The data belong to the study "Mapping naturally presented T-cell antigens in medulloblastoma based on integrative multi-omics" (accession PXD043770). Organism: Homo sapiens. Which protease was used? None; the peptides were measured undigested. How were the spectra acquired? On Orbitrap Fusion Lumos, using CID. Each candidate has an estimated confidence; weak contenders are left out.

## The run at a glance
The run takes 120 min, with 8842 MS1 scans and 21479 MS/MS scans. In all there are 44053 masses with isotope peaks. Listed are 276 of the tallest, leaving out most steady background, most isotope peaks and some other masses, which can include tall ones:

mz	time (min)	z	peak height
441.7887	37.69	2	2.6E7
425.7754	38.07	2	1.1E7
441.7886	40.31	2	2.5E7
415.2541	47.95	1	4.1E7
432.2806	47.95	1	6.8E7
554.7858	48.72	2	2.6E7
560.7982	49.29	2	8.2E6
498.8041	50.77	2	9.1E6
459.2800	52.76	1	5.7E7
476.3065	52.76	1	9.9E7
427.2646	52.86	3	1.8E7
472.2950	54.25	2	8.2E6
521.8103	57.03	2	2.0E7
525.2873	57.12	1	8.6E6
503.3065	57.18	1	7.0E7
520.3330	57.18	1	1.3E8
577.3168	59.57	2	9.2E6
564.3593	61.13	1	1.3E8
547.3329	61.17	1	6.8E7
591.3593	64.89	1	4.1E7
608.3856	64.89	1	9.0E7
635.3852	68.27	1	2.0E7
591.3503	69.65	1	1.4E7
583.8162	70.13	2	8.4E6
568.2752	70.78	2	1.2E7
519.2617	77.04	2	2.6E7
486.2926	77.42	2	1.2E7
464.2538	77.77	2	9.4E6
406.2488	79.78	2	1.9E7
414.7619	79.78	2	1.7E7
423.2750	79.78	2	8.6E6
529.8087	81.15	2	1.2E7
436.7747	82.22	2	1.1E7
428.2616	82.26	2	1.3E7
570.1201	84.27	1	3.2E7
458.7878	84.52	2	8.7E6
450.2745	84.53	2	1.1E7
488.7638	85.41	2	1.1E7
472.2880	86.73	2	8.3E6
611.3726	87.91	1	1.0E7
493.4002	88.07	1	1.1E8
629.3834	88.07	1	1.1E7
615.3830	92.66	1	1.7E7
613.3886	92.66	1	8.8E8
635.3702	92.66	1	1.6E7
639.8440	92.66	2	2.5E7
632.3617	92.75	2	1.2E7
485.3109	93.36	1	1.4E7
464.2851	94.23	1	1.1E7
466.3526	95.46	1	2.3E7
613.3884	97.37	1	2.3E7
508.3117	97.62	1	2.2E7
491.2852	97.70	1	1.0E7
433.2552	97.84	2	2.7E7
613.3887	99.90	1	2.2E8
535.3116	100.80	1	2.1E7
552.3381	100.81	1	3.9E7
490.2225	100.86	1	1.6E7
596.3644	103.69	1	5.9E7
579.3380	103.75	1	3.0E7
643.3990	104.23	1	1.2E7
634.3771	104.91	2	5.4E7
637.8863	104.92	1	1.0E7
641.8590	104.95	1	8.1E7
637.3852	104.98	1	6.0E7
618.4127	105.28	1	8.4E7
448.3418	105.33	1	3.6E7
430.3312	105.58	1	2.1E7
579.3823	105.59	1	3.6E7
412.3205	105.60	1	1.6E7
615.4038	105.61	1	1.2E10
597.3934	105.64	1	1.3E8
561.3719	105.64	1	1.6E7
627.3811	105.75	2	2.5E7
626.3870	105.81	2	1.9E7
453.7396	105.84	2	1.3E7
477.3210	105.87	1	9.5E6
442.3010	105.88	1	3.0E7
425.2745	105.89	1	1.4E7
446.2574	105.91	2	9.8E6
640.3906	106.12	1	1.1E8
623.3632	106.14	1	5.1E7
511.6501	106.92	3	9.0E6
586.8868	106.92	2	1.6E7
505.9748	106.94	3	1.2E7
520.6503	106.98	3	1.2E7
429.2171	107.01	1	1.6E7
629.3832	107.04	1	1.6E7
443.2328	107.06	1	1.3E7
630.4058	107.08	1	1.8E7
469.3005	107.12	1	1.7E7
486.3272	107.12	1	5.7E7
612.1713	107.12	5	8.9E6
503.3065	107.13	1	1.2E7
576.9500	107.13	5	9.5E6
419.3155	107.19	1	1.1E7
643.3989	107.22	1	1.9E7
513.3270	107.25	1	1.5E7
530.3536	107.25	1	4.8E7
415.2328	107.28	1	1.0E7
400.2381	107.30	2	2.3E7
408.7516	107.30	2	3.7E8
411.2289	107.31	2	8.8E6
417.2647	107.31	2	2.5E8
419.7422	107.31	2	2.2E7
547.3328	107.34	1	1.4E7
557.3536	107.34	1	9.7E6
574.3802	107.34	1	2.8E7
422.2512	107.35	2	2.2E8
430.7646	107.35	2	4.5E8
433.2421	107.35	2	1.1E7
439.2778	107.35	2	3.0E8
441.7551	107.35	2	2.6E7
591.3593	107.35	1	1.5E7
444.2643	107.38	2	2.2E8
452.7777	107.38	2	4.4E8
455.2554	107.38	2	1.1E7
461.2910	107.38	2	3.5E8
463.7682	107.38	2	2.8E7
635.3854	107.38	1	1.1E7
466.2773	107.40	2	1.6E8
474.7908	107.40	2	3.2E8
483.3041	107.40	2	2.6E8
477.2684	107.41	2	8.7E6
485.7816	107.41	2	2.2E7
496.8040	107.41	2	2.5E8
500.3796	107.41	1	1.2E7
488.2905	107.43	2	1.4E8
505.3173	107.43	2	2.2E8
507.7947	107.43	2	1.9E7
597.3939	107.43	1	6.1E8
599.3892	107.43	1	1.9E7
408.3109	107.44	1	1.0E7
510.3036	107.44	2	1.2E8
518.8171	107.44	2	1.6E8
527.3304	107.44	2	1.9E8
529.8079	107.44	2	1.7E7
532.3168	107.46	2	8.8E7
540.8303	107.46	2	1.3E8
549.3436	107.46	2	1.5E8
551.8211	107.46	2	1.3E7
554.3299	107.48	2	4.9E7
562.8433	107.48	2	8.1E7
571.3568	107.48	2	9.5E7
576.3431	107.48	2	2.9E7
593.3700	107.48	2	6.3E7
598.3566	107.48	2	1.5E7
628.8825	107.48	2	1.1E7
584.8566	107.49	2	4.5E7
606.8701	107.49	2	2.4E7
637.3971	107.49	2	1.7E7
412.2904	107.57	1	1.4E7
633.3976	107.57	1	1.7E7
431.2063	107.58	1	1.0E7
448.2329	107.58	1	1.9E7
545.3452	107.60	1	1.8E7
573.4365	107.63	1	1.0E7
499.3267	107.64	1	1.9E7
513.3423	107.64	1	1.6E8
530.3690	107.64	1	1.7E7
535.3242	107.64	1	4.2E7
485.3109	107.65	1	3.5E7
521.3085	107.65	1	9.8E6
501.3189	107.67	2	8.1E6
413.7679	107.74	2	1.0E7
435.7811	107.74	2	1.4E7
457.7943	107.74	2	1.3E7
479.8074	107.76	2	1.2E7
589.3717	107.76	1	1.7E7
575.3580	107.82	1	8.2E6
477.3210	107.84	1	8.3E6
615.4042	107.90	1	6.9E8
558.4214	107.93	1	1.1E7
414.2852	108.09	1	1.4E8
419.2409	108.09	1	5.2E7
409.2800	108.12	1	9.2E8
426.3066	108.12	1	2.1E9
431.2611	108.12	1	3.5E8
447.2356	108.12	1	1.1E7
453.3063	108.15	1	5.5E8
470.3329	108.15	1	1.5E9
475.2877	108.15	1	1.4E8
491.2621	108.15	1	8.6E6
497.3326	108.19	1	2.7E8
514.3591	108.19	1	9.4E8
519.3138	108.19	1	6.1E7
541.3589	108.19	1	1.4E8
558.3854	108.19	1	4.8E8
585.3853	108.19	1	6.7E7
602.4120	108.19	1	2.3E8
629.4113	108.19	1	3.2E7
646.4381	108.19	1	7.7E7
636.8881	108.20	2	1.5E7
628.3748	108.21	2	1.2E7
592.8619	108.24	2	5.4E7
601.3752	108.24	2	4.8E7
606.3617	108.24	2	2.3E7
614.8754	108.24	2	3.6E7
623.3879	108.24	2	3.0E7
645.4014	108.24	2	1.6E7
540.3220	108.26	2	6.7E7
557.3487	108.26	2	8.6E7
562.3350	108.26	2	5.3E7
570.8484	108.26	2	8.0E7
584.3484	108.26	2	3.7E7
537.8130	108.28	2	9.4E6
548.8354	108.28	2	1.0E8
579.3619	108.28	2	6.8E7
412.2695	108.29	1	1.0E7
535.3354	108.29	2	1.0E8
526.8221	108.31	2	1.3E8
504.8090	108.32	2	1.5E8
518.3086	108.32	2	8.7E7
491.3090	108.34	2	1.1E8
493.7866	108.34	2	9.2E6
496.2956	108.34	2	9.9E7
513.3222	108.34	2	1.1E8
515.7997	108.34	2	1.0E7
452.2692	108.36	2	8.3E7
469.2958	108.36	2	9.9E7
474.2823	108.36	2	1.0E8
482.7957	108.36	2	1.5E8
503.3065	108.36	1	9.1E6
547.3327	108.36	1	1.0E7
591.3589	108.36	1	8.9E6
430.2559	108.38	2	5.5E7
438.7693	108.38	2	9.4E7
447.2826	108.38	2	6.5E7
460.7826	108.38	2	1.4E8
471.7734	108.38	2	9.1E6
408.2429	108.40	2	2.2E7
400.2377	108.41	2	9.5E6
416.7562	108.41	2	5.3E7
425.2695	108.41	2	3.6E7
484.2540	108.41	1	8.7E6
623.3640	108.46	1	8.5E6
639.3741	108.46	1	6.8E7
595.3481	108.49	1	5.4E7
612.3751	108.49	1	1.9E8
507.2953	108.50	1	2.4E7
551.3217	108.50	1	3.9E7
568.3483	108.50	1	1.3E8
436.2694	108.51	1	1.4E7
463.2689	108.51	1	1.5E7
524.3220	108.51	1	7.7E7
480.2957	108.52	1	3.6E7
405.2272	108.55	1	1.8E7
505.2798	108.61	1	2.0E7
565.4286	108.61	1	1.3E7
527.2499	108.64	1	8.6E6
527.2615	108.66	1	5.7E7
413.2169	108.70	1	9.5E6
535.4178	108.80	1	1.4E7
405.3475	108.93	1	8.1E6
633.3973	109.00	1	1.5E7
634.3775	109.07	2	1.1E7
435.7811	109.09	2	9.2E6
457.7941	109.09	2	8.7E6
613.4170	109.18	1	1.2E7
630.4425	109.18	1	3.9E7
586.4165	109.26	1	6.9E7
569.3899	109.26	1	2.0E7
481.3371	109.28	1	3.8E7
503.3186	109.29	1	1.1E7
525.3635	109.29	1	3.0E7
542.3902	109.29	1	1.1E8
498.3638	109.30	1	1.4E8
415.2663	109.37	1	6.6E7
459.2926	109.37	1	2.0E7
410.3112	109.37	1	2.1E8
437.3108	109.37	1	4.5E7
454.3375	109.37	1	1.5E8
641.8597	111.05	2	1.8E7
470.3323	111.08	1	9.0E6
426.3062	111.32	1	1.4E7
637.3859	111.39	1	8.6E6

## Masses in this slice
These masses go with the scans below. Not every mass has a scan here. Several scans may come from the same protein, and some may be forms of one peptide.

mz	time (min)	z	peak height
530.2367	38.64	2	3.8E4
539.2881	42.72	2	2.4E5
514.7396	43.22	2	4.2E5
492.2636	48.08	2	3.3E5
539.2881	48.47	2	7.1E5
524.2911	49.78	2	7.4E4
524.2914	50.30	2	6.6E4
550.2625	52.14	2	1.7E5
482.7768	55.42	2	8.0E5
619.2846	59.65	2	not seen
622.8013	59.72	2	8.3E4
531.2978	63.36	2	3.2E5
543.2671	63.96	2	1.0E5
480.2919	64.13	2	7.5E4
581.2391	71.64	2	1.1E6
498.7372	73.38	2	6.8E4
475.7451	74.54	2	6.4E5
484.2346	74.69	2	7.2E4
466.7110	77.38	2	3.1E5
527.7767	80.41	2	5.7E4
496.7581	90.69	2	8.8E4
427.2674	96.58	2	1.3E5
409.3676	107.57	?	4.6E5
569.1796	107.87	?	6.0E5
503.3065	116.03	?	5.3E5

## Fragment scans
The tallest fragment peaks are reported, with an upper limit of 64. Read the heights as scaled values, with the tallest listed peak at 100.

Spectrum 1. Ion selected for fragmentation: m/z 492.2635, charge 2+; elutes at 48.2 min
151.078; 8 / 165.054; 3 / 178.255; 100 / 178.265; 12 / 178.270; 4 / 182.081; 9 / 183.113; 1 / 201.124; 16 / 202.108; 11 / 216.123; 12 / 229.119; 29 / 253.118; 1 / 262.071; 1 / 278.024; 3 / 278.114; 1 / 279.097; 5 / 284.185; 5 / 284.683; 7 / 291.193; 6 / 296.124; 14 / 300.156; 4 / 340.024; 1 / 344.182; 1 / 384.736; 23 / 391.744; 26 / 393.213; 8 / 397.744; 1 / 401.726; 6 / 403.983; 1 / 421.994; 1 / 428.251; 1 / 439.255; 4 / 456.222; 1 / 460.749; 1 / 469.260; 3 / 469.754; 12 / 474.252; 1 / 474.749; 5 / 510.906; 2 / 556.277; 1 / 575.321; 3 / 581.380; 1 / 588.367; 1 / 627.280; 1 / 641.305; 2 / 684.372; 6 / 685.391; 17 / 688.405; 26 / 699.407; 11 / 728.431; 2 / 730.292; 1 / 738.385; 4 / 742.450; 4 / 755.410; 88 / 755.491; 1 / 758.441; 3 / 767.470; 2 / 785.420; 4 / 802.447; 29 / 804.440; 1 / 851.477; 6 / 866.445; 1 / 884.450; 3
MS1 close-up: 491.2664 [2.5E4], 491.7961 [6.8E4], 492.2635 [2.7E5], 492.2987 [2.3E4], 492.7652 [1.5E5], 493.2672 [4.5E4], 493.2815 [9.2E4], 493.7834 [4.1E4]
Suggested sequence: VEAKFINY [secure, 99%]
From: Nucleophosmin (NPM1, P06748)
Marked peaks:
y1	182.081
a2	201.124
b2	229.119
y2-H2O	278.114
y2-NH3	279.097
y2	296.124
b3	300.156
b7-NH3++	393.213
b7++	401.726
b4	428.251
y4	556.277
b5	575.321
y5	684.372
b6	688.405
y6-NH3	738.385
y6	755.410
b7-NH3	785.420
b7	802.447
y7-H2O	866.445
y7	884.450

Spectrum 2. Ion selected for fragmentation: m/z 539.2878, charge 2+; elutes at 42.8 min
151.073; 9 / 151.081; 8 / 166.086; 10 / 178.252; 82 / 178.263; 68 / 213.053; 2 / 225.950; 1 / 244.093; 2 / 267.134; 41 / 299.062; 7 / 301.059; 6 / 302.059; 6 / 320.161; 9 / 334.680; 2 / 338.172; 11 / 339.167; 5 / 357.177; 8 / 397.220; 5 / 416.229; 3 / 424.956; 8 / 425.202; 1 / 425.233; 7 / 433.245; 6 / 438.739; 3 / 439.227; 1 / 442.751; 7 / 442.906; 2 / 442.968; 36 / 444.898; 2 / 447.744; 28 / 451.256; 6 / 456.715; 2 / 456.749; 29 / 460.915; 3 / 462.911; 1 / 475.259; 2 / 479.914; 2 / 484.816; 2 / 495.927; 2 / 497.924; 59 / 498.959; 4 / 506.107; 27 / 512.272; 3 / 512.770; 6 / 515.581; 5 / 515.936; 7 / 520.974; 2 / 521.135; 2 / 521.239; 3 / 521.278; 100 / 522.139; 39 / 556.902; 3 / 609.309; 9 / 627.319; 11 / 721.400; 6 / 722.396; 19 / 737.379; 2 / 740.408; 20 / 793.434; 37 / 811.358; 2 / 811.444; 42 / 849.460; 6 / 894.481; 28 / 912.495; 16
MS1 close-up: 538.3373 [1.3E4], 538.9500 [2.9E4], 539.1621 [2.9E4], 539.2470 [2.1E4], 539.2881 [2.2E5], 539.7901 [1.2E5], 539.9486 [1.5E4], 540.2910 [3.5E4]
Suggested sequence: EVQNRIATF [secure, 98%]
From: Cilia- and flagella-associated protein 45 (CFAP45, Q9UL16)
Marked peaks:
y1	166.086
y2	267.134
y3-H2O	320.161
y3	338.172
b3-H2O	339.167
b3	357.177
b7-H2O++	397.220
y7-H2O++	416.229
y7++	425.233
y4-H2O	433.245
b8-H2O++	447.744
y4	451.256
b8++	456.749
b5-H2O	609.309
b5	627.319
y6	721.400
b6-H2O	722.396
b6	740.408
b7-H2O	793.434
b7	811.444
y7	849.460
b8-H2O	894.481
b8	912.495

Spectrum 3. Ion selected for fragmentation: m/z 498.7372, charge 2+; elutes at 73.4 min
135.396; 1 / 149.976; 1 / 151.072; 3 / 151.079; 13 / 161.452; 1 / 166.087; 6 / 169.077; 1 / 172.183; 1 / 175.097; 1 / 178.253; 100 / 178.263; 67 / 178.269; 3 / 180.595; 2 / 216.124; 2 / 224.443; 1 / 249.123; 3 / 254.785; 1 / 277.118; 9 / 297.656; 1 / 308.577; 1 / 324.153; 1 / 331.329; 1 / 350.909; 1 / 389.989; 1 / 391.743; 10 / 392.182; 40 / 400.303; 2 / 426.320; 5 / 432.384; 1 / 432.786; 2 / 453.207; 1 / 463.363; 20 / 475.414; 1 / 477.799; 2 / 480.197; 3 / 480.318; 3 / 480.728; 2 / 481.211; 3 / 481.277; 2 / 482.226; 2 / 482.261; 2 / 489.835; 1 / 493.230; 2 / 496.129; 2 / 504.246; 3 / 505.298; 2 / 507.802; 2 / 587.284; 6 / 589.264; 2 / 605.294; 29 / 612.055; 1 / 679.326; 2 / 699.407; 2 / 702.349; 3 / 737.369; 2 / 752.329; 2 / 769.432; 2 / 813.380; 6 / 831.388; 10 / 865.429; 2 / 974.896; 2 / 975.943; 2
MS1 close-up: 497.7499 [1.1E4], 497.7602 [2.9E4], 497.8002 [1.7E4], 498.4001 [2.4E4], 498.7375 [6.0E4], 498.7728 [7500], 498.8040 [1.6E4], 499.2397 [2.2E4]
Suggested sequence: FELNTPEF [secure, 99%]
From: CLIP-associating protein 1 (CLASP1, Q7Z460) (or a close relative)
Marked peaks:
y1	166.087
a2	249.123
b2	277.118
y3	392.182
y4	493.230
b4	504.246
b5-H2O	587.284
y5-H2O	589.264
b5	605.294
b6	702.349
b7-H2O	813.380
b7	831.388

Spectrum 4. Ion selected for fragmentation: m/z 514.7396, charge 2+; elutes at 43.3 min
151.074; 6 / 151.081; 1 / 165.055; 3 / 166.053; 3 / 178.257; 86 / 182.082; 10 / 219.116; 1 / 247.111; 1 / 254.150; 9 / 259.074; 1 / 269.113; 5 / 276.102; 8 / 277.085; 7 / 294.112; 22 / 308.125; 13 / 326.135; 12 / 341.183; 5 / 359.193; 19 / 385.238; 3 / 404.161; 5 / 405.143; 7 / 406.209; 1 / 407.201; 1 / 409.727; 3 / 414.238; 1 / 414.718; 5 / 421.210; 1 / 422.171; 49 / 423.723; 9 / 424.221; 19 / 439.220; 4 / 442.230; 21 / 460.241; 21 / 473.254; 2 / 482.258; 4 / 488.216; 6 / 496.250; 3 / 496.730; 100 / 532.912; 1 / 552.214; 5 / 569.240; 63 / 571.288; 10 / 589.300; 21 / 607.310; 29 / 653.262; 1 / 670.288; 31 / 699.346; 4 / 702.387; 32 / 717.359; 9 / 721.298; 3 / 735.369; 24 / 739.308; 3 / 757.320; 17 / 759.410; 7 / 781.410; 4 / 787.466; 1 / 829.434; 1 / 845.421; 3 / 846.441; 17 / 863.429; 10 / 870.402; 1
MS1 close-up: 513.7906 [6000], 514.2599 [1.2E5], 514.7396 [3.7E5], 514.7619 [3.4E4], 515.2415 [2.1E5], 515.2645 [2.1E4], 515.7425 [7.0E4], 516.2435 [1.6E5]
Suggested sequence: ASLSTFQQM[+15.9949] [secure, 99%]
From: Actin, cytoplasmic 1 (ACTB, P60709) (or a close relative)
Marked peaks:
y1	166.053
b3-H2O	254.150
y2-H2O	276.102
y2-NH3	277.085
y2	294.112
b4-H2O	341.183
b4	359.193
y3-H2O	404.161
y3-NH3	405.143
y3	422.171
b5-H2O	442.230
b5	460.241
y4-NH3	552.214
y4	569.240
b6-H2O	589.300
b6	607.310
y5-NH3	653.262
y5	670.288
b7-H2O	717.359
b7	735.369
y6-H2O	739.308
y6	757.320
b8-H2O	845.421
b8	863.429
y7	870.402
Likely also present: M[+15.9949]VKDVIGSY/2 at m/z 514.26, with y1 182.082, b2 247.111, y2 269.113, y3 326.135, y4 439.220, b6 702.387, b7 759.410, y7 781.410, b8 846.441

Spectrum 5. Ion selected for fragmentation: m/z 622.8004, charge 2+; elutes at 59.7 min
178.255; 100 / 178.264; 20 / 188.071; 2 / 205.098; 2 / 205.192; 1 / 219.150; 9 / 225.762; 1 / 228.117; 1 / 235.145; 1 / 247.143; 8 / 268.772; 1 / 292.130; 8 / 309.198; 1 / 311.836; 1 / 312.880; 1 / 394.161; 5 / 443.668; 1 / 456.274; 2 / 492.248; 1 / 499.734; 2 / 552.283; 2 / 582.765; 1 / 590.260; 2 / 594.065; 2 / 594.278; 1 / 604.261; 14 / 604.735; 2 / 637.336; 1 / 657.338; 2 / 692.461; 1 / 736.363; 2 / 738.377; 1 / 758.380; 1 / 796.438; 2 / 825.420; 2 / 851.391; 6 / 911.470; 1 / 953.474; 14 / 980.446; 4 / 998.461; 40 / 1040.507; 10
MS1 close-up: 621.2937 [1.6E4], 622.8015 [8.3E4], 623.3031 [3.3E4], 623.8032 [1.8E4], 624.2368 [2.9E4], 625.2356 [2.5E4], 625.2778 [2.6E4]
Suggested sequence: FVFDKTSQSW [secure, 99%]
From: Ran-binding protein 3 (RANBP3, Q9H6Z4)
Marked peaks:
y1	205.098
a2	219.150
b2	247.143
y2	292.130
int(FDKT)	492.248
y8++	499.734
y5-H2O	590.260
b5	637.336
y6	736.363
b6	738.377
b7	825.420
y7	851.391
b8	953.474
y8-H2O	980.446
y8	998.461
b9	1040.507

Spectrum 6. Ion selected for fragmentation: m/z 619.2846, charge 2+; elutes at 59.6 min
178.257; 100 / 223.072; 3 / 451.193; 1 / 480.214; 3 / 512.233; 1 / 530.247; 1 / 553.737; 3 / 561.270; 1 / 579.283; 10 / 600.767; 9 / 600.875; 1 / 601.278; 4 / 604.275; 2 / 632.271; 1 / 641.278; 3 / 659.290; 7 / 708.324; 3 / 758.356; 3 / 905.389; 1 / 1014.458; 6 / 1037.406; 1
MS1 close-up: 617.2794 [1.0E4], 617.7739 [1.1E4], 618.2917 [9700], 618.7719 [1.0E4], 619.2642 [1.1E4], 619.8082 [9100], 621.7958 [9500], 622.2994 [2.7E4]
Suggested sequence: ETIDAEVM[+15.9949]NSL [probable, 90%]
From: Transitional endoplasmic reticulum ATPase (VCP, P55072)
Marked peaks:
y4	480.214
b5-H2O	512.233
b5	530.247
y5-H2O	561.270
y5	579.283
b6-H2O	641.278
b6	659.290
y6	708.324
b7	758.356
b8	905.389

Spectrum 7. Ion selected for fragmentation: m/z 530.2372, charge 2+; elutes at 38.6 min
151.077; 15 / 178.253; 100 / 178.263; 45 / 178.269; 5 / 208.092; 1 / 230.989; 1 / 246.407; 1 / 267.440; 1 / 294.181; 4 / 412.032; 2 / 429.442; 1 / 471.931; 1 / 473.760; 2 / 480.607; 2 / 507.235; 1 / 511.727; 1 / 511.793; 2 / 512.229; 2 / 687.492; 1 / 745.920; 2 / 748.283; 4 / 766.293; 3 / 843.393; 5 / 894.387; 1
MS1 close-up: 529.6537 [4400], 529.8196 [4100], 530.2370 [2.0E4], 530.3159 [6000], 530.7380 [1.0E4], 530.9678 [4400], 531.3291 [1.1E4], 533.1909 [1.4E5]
Suggested sequence: no confident match

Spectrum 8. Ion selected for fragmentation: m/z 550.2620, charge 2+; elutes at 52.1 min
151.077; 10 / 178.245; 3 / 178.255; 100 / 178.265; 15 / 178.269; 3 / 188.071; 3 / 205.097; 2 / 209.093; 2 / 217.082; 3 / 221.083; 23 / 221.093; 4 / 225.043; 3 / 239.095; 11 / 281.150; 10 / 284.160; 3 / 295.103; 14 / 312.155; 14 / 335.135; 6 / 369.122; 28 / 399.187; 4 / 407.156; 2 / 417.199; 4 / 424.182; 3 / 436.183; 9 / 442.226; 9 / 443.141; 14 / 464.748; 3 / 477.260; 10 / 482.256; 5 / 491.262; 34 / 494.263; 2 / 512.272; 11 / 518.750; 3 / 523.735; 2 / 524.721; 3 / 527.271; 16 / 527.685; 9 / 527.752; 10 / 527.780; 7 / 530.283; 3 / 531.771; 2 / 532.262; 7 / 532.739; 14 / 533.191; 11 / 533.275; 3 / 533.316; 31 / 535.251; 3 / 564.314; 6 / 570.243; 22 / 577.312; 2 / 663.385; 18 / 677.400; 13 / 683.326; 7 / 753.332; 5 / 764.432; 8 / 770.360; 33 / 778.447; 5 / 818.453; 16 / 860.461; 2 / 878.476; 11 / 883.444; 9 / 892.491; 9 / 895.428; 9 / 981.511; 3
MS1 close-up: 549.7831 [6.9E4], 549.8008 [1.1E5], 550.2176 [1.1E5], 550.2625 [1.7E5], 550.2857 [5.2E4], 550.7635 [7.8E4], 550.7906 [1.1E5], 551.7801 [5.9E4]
Suggested sequence: DTISINHNW [secure, 99%]
From: 2-oxoglutarate and iron-dependent oxygenase JMJD4 (JMJD4, Q9H9V9)
Marked peaks:
y1	205.097
b2	217.082
b3-H2O	312.155
b4-H2O	399.187
b4	417.199
y7++	442.226
b5-H2O	512.272
b5	530.283
y4	570.243
y5	683.326
y6-NH3	753.332
y6	770.360
y7	883.444
b8	895.428

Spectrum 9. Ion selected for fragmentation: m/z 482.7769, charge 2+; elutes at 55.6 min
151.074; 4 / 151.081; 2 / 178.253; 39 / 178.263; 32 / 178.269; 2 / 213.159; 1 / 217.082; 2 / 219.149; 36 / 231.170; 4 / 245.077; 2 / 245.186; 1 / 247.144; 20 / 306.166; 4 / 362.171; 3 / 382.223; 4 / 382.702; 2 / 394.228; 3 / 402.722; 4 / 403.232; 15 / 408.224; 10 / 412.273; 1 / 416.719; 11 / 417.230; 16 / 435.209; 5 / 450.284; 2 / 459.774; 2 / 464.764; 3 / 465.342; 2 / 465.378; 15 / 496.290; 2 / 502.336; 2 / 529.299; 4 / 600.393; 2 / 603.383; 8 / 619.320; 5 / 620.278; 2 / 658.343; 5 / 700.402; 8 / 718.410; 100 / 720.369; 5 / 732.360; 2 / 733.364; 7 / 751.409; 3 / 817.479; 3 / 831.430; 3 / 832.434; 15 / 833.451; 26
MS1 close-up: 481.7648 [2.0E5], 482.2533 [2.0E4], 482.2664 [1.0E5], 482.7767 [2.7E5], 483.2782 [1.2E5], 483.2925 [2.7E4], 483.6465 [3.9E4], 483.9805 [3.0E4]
Suggested sequence: FVDTRTLL [secure, 99%]
From: Collagen alpha-2(I) chain (COL1A2, P08123)
Marked peaks:
int(DT)	217.082
a2	219.149
y2	245.186
b2	247.144
b3	362.171
b7-H2O++	408.224
b7++	417.230
y4	502.336
y5	603.383
b5	619.320
y6-H2O	700.402
y6	718.410
b6	720.369
y7	817.479
b7	833.451

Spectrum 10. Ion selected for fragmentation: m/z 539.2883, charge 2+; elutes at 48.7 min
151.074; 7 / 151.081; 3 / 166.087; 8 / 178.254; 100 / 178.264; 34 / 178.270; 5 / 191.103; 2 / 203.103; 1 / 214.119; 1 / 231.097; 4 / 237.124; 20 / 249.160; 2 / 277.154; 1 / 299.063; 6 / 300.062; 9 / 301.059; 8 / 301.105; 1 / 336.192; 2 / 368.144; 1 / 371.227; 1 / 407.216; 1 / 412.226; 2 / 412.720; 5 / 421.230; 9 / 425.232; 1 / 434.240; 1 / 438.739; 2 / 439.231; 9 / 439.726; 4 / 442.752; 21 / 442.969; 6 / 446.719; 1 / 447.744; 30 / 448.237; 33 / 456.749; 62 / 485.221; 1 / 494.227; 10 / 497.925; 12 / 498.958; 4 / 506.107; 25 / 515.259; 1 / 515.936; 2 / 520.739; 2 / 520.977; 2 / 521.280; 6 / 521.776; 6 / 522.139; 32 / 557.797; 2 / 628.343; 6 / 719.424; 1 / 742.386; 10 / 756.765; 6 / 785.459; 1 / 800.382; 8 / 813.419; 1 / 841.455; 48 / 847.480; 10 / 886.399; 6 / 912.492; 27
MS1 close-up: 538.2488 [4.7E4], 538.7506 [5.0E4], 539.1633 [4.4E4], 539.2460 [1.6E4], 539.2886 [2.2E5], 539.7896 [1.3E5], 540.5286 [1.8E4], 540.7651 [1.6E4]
Suggested sequence: TEQRLNVAF [secure, 99%]
From: Supervillin (SVIL, O95425)
Marked peaks:
y1	166.087
a2	203.103
int(NV)	214.119
b2	231.097
y2	237.124
y3	336.192
b7-H2O++	412.226
b7-NH3++	412.720
b7++	421.230
b8-H2O++	447.744
b8-NH3++	448.237
b8++	456.749
b4	515.259
b5	628.343
y6	719.424
b6	742.386
b7	841.455
y7	847.480
b8	912.492

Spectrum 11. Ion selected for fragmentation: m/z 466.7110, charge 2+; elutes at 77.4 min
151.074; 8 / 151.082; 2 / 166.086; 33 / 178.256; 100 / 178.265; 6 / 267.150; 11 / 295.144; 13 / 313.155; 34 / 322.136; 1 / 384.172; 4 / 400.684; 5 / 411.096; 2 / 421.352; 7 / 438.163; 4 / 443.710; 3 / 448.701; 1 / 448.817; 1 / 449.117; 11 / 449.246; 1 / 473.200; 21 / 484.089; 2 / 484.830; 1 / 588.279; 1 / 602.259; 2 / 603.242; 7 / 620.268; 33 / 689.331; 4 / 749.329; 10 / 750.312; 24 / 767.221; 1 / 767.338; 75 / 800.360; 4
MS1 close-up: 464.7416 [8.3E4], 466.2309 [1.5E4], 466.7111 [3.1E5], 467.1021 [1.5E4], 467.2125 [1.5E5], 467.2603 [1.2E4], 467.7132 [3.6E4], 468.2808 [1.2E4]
Suggested sequence: NETGAFFF [secure, 99%]
From: Transitional endoplasmic reticulum ATPase (VCP, P55072)
Marked peaks:
y1	166.086
y2-H2O	295.144
y2	313.155
b5	473.200
y5	588.279
b6-H2O	602.259
b6-NH3	603.242
b6	620.268
y6	689.331
b7-H2O	749.329
b7-NH3	750.312
b7	767.338
y7-H2O	800.360

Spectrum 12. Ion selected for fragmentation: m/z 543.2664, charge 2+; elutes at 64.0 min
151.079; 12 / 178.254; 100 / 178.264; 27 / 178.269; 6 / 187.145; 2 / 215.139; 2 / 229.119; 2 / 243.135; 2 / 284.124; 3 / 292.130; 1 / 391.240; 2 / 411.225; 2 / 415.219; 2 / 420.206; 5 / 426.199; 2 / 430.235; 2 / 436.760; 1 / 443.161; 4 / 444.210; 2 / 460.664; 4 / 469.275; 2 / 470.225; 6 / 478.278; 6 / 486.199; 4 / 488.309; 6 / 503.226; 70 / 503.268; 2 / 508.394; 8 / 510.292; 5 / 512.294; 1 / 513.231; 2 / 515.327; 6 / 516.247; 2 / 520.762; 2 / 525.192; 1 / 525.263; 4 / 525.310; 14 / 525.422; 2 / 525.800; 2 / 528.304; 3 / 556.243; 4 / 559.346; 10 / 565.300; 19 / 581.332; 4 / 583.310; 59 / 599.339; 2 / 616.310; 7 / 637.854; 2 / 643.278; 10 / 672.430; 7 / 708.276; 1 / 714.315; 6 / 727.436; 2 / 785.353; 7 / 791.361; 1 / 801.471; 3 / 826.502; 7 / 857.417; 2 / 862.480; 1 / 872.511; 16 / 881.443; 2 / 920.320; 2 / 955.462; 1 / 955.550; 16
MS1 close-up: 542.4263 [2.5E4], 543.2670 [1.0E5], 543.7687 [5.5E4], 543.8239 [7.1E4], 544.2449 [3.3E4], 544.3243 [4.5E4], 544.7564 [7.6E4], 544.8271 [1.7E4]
Suggested sequence: EVPGSIPNSW [secure, 99%]
From: DNA mismatch repair protein Mlh1 (MLH1, P40692)
Marked peaks:
b2	229.119
y2	292.130
b5	470.225
y4-NH3	486.199
y4	503.226
b6-H2O	565.300
b6	583.310
y5	616.310
y8	857.417
b9	881.443
Likely also present: TLAEIAKVEL/2 at m/z 543.82, with b2 215.139, b4 415.219, y4 488.309, b5 528.304, y5 559.346, b6 599.339, y6 672.430, b7 727.436, y7 801.471, b8 826.502, y8 872.511, b9 955.550

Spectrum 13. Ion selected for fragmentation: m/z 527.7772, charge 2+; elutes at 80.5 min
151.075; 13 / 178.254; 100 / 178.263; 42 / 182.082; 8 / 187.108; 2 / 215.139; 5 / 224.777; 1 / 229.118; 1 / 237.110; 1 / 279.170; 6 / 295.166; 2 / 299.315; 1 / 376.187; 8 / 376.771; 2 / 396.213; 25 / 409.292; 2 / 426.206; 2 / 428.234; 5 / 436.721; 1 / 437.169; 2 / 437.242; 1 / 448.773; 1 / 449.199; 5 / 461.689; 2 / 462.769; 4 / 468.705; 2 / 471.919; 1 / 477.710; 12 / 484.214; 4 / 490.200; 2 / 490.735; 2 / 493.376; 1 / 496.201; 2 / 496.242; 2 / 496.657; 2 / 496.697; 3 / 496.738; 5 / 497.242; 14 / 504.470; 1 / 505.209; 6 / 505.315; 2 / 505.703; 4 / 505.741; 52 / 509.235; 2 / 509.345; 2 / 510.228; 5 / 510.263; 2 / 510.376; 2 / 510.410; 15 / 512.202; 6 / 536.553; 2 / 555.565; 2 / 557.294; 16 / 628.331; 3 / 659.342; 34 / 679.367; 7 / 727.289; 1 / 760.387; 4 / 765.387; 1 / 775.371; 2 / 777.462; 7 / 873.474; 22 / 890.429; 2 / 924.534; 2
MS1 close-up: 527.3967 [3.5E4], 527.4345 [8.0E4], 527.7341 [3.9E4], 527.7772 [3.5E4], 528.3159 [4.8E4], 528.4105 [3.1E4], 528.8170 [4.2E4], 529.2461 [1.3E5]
Suggested sequence: VEFPSVTLY [secure, 99%]
From: Calsyntenin-1 (CLSTN1, O94985)
Marked peaks:
y1	182.082
b2	229.118
y2	295.166
b3	376.187
y3	396.213
b6	659.342
y6	679.367
b7	760.387
b8	873.474

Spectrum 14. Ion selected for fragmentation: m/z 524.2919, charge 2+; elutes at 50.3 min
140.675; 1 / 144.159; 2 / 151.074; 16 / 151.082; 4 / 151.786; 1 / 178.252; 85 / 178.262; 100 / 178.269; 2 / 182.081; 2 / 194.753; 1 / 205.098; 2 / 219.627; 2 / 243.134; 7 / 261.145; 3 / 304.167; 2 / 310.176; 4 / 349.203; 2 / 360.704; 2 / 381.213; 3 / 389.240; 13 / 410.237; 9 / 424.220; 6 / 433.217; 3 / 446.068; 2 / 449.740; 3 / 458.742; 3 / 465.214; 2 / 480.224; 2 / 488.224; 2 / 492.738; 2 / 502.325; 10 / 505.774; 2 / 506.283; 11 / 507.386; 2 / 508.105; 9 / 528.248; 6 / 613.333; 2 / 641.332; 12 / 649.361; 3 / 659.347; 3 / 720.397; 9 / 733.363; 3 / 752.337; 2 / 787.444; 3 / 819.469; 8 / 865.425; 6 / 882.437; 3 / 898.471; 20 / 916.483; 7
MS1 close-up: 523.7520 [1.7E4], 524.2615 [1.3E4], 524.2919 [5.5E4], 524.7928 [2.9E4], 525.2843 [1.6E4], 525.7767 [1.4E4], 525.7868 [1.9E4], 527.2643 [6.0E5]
Suggested sequence: EVVAM[+15.9949]IKEL [secure, 99%]
From: NFU1 iron-sulfur cluster scaffold homolog, mitochondrial (NFU1, Q9UMS0)
Marked peaks:
y2-H2O	243.134
y2	261.145
b3-H2O	310.176
y6++	360.704
b4-H2O	381.213
y3	389.240
y7++	410.237
b8-H2O++	449.740
b8++	458.742
y4	502.325
b5-H2O	528.248
b6-H2O	641.332
y5	649.361
b6	659.347
y6	720.397
b7	787.444
y7	819.469
b8-H2O	898.471
b8	916.483

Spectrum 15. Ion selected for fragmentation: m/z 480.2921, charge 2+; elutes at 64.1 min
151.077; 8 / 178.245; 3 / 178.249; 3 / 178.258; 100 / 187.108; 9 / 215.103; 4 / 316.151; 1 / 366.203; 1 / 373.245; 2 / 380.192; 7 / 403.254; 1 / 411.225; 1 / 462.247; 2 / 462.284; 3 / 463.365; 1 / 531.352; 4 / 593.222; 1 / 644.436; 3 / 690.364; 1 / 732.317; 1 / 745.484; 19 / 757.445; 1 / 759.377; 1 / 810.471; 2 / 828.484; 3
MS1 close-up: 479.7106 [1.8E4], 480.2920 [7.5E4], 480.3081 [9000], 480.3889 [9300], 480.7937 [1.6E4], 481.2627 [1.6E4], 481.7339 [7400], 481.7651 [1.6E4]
Suggested sequence: DVTIKISAL [secure, 99%]
From: Condensin complex subunit 3 (NCAPG, Q9BPX3)
Marked peaks:
a2	187.108
b2	215.103
b3	316.151
y7++	373.245
y4	403.254
b4-H2O	411.225
y5	531.352
y6	644.436
y7	745.484
b7	757.445
b8-H2O	810.471
b8	828.484

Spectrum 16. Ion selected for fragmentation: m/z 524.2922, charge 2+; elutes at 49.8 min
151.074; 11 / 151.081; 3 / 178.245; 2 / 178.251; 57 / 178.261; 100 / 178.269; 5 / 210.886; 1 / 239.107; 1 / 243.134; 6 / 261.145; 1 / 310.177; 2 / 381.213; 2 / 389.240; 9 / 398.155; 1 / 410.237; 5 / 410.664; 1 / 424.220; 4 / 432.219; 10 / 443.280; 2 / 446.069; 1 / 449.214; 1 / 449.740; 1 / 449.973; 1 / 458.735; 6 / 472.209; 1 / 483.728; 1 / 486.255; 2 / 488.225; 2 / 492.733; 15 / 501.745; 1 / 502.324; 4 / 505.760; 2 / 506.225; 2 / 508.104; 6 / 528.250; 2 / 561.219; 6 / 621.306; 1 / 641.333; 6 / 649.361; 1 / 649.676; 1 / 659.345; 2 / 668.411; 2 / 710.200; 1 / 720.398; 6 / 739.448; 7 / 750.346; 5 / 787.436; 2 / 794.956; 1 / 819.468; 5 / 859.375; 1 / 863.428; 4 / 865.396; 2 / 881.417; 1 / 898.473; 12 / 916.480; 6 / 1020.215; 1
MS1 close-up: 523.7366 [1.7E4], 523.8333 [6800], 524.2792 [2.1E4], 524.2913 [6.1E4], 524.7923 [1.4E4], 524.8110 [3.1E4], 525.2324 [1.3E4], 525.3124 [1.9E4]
Same precursor as scan 14. Recurring here: scan 14's b8, y2, y3, y4, y5, y6, y7 and y7++.
Suggested sequence: EVVAM[+15.9949]IKEL [secure, 99%]
From: NFU1 iron-sulfur cluster scaffold homolog, mitochondrial (NFU1, Q9UMS0)
Marked peaks:
y2-H2O	243.134
y2	261.145
b3-H2O	310.177
b4-H2O	381.213
y3	389.240
y7++	410.237
b8-H2O++	449.740
y4	502.324
b5-H2O	528.250
b6-H2O	641.333
y5	649.361
b6	659.345
y6	720.398
b7	787.436
y7	819.468
b8-H2O	898.473
b8	916.480

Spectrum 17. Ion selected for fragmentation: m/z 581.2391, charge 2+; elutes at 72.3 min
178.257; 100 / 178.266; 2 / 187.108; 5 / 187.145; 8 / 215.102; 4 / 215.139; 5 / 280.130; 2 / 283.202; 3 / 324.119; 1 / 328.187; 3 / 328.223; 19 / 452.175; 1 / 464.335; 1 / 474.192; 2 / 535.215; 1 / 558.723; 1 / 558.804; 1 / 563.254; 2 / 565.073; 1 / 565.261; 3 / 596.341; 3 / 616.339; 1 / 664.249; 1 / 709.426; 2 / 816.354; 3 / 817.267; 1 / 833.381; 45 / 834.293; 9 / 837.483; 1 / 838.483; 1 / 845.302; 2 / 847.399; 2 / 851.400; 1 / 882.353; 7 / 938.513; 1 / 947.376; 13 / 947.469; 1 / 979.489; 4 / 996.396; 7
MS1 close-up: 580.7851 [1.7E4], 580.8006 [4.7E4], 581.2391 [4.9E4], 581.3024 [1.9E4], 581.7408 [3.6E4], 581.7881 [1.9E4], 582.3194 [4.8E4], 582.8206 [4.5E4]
Suggested sequence: VDCCVFQSNF [uncertain, 55%]
From: DNA excision repair protein ERCC-8 (ERCC8, Q13216), if the peptide is right
Marked peaks:
a2	187.108
b2	215.102
y2	280.130
b8	882.353
y8	947.376
b9	996.396

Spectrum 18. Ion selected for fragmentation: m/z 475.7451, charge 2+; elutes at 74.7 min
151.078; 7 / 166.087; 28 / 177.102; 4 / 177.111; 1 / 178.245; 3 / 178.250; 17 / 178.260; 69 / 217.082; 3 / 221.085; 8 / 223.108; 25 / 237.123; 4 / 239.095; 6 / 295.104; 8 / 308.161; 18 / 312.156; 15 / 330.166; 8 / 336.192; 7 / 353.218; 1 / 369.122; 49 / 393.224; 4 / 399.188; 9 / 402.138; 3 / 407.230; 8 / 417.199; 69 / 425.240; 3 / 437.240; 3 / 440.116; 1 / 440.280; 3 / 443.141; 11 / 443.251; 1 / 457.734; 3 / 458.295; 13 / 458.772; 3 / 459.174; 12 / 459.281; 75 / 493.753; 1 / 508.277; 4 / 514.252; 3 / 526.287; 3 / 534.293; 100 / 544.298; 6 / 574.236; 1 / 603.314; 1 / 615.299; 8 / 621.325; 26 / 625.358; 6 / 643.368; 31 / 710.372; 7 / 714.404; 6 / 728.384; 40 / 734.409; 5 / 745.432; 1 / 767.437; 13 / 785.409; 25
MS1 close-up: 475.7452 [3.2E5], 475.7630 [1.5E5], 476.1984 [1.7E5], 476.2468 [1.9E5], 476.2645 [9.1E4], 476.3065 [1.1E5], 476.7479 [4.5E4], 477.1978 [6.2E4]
Suggested sequence: DTISPTLGF [secure, 99%]
From: ADP-ribosylation factor-like protein 2 (ARL2, P36404)
Marked peaks:
y1	166.087
b2	217.082
y2	223.108
b3-H2O	312.156
b3	330.166
y3	336.192
b4-H2O	399.188
b4	417.199
y4	437.240
b5	514.252
y5	534.293
y6-H2O	603.314
b6	615.299
y6	621.325
b7-H2O	710.372
b7	728.384
y7	734.409
b8	785.409
Likely also present: ETVLTVAAF/2 at m/z 475.76, with y2 237.123, y3 308.161, y4 407.230, b4 443.251, y5 508.277, b5 544.298, b6 643.368, b7 714.404

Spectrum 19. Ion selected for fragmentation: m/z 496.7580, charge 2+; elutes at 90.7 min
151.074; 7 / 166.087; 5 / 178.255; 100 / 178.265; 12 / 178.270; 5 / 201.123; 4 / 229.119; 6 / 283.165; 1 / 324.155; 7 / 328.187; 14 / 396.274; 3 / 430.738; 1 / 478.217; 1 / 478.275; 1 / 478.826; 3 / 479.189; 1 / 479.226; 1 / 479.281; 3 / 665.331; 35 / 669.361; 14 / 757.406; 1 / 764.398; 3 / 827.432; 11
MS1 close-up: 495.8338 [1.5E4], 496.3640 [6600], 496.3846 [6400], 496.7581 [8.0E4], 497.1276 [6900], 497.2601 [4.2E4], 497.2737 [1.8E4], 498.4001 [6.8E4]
Suggested sequence: DIVPPFSAF [secure, 99%]
From: Glutamate carboxypeptidase 2 (FOLH1, Q04609)
Marked peaks:
y1	166.087
a2	201.123
b2	229.119
y3	324.155
b3	328.187
y6	665.331
b6	669.361
y7	764.398
b8	827.432

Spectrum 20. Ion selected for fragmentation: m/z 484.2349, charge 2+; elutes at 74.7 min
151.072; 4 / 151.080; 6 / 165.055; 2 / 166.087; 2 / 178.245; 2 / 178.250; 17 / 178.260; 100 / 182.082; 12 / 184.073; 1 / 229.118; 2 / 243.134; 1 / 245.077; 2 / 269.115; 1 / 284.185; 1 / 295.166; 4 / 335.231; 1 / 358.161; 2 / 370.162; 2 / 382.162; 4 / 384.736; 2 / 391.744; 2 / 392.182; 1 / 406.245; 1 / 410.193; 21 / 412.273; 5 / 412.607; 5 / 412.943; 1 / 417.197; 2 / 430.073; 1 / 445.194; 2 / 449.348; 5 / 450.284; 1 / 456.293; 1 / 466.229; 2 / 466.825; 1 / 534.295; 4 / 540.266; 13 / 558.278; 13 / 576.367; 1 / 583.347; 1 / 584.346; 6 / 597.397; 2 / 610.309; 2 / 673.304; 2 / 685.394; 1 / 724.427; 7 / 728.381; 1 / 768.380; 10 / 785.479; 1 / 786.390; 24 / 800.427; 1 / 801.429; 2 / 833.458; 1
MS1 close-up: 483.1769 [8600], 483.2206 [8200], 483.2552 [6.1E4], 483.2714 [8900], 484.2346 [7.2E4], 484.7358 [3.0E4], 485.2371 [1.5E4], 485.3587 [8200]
Suggested sequence: DEISIDLY [secure, 99%]
From: Mediator of RNA polymerase II transcription subunit 22 (MED22, Q15528)
Marked peaks:
y1	182.082
b2	245.077
y2	295.166
b3	358.161
y3-H2O	392.182
y3	410.193
a4	417.197
b4	445.194
b5-H2O	540.266
b5	558.278
y5	610.309
b6	673.304
b7-H2O	768.380
b7	786.390

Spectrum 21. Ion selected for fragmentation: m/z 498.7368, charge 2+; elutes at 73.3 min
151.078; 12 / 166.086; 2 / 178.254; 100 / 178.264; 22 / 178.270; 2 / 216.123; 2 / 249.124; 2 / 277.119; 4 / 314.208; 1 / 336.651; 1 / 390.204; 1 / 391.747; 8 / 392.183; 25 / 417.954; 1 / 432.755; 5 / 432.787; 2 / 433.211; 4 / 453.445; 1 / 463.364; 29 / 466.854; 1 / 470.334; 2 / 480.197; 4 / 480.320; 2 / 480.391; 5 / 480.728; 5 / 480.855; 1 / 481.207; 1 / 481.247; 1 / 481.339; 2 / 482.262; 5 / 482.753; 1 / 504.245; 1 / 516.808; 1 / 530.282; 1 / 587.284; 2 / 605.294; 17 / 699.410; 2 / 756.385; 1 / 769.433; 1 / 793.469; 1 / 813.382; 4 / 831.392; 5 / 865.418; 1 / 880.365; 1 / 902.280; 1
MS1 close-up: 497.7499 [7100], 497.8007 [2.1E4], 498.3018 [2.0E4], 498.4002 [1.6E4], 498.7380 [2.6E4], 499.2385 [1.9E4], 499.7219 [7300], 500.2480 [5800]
Same precursor as scan 3 and at about the same time. Shared peaks include scan 3's b2, b4, b5, b7, y1 and y3.
Suggested sequence: FELNTPEF [secure, 98%]
From: CLIP-associating protein 1 (CLASP1, Q7Z460) (or a close relative)
Marked peaks:
y1	166.086
a2	249.124
b2	277.119
b3	390.204
y3	392.183
b4	504.245
b5-H2O	587.284
b5	605.294
b7-H2O	813.382
b7	831.392

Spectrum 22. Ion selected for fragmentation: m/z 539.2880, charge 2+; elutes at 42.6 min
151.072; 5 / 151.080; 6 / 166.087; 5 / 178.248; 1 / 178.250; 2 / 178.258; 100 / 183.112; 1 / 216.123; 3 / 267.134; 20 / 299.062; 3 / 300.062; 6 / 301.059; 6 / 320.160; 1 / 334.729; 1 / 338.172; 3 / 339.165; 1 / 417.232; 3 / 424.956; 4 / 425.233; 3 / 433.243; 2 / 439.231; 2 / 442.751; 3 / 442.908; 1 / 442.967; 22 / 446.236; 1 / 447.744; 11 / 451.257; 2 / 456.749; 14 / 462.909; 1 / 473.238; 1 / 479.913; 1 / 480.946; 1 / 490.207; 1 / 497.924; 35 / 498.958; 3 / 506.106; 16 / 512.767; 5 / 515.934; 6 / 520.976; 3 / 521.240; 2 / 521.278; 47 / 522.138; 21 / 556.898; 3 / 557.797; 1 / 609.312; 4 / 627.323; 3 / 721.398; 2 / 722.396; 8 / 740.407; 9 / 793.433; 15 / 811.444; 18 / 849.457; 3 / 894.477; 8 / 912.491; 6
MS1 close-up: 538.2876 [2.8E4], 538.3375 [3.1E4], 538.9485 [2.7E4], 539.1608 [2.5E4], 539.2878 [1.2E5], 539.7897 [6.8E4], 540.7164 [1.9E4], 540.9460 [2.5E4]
The same precursor as scan 2 and at about the same time. The peaks in common include that scan's b8++, y1, y2, y3, y4, y6, y7 and y7++.
Suggested sequence: EVQNRIATF [secure, 99%]
From: Cilia- and flagella-associated protein 45 (CFAP45, Q9UL16)
Marked peaks:
y1	166.087
y2	267.134
y3-H2O	320.160
y3	338.172
b3-H2O	339.165
y7++	425.233
y4-H2O	433.243
b8-H2O++	447.744
y4	451.257
b8++	456.749
b5-H2O	609.312
b5	627.323
y6	721.398
b6-H2O	722.396
b6	740.407
b7-H2O	793.433
b7	811.444
y7	849.457
b8-H2O	894.477
b8	912.491

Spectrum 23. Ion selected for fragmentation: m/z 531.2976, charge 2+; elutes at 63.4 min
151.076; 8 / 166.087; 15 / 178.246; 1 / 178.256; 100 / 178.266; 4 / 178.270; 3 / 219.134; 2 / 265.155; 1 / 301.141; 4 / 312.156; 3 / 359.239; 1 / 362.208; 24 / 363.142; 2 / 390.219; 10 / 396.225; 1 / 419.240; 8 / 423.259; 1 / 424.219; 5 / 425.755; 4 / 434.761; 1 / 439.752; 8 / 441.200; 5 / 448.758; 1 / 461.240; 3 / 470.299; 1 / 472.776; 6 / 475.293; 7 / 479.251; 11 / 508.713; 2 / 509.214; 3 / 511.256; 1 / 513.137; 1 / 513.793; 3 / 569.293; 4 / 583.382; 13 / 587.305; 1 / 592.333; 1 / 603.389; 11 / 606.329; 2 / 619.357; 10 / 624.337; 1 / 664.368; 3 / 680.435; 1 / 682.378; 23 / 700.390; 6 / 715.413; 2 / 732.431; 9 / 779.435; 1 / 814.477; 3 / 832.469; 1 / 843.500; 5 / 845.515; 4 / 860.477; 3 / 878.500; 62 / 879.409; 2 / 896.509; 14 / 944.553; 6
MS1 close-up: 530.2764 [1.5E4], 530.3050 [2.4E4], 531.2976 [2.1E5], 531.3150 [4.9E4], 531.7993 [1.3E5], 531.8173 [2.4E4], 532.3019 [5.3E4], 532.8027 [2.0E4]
Suggested sequence: ESIEKLPVF [secure, 99%]
From: [Pyruvate dehydrogenase (acetyl-transferring)] kinase isozyme 4, mitochondrial (PDK4, Q16654)
Marked peaks:
y1	166.087
y2	265.155
b3-H2O	312.156
y3	362.208
b7-H2O++	390.219
y7++	423.259
b8-H2O++	439.752
b4-H2O	441.200
b8++	448.758
y4	475.293
b5-H2O	569.293
b5	587.305
y5	603.389
b6-H2O	682.378
b6	700.390
y6	732.431
b7-H2O	779.435
y7	845.515
b8-H2O	878.500
b8	896.509
Likely also present: KLVELPYTV/2 at m/z 531.32, with y2 219.134, b4 470.299, y4 479.251, b5 583.382, y5 592.333, b6 680.435, b7 843.500, b8 944.553

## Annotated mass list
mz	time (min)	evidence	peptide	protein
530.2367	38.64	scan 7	no label	-
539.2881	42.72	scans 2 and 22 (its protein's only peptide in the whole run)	EVQNRIATF	CFAP45 (rests on one peptide)
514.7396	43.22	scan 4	ASLSTFQQM[+15.9949]	ACTB (or a close relative)
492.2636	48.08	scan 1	VEAKFINY	NPM1
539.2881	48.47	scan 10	TEQRLNVAF	SVIL
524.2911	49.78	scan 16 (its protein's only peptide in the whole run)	EVVAM[+15.9949]IKEL	NFU1 (rests on one peptide)
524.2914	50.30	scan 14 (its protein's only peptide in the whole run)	EVVAM[+15.9949]IKEL	NFU1 (rests on one peptide)
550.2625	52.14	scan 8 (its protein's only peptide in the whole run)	DTISINHNW	JMJD4 (rests on one peptide)
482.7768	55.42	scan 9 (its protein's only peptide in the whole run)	FVDTRTLL	COL1A2 (rests on one peptide)
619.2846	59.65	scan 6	ETIDAEVM[+15.9949]NSL	VCP
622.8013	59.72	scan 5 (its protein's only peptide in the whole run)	FVFDKTSQSW	RANBP3 (rests on one peptide)
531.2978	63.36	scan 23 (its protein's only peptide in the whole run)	ESIEKLPVF	PDK4 (rests on one peptide)
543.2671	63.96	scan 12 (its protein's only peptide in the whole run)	EVPGSIPNSW	MLH1 (rests on one peptide)
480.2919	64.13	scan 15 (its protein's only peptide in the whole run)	DVTIKISAL	NCAPG (rests on one peptide)
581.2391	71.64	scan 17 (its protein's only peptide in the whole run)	VDCCVFQSNF (uncertain)	ERCC8, if the peptide is right (rests on one peptide)
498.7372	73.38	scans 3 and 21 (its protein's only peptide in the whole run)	FELNTPEF	CLASP1 (or a close relative) (rests on one peptide)
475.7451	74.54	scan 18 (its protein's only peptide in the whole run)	DTISPTLGF	ARL2 (rests on one peptide)
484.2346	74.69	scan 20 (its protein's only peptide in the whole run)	DEISIDLY	MED22 (rests on one peptide)
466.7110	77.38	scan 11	NETGAFFF	VCP
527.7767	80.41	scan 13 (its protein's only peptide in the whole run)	VEFPSVTLY	CLSTN1 (rests on one peptide)
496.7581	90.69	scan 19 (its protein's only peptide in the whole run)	DIVPPFSAF	FOLH1 (rests on one peptide)
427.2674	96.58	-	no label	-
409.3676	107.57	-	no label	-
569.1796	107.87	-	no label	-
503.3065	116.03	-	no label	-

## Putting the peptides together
- Scans 6 and 11: 2 peptides of Transitional endoplasmic reticulum ATPase (VCP, P55072). These scans cover residues 260-267 and 435-445 of its 806 residues.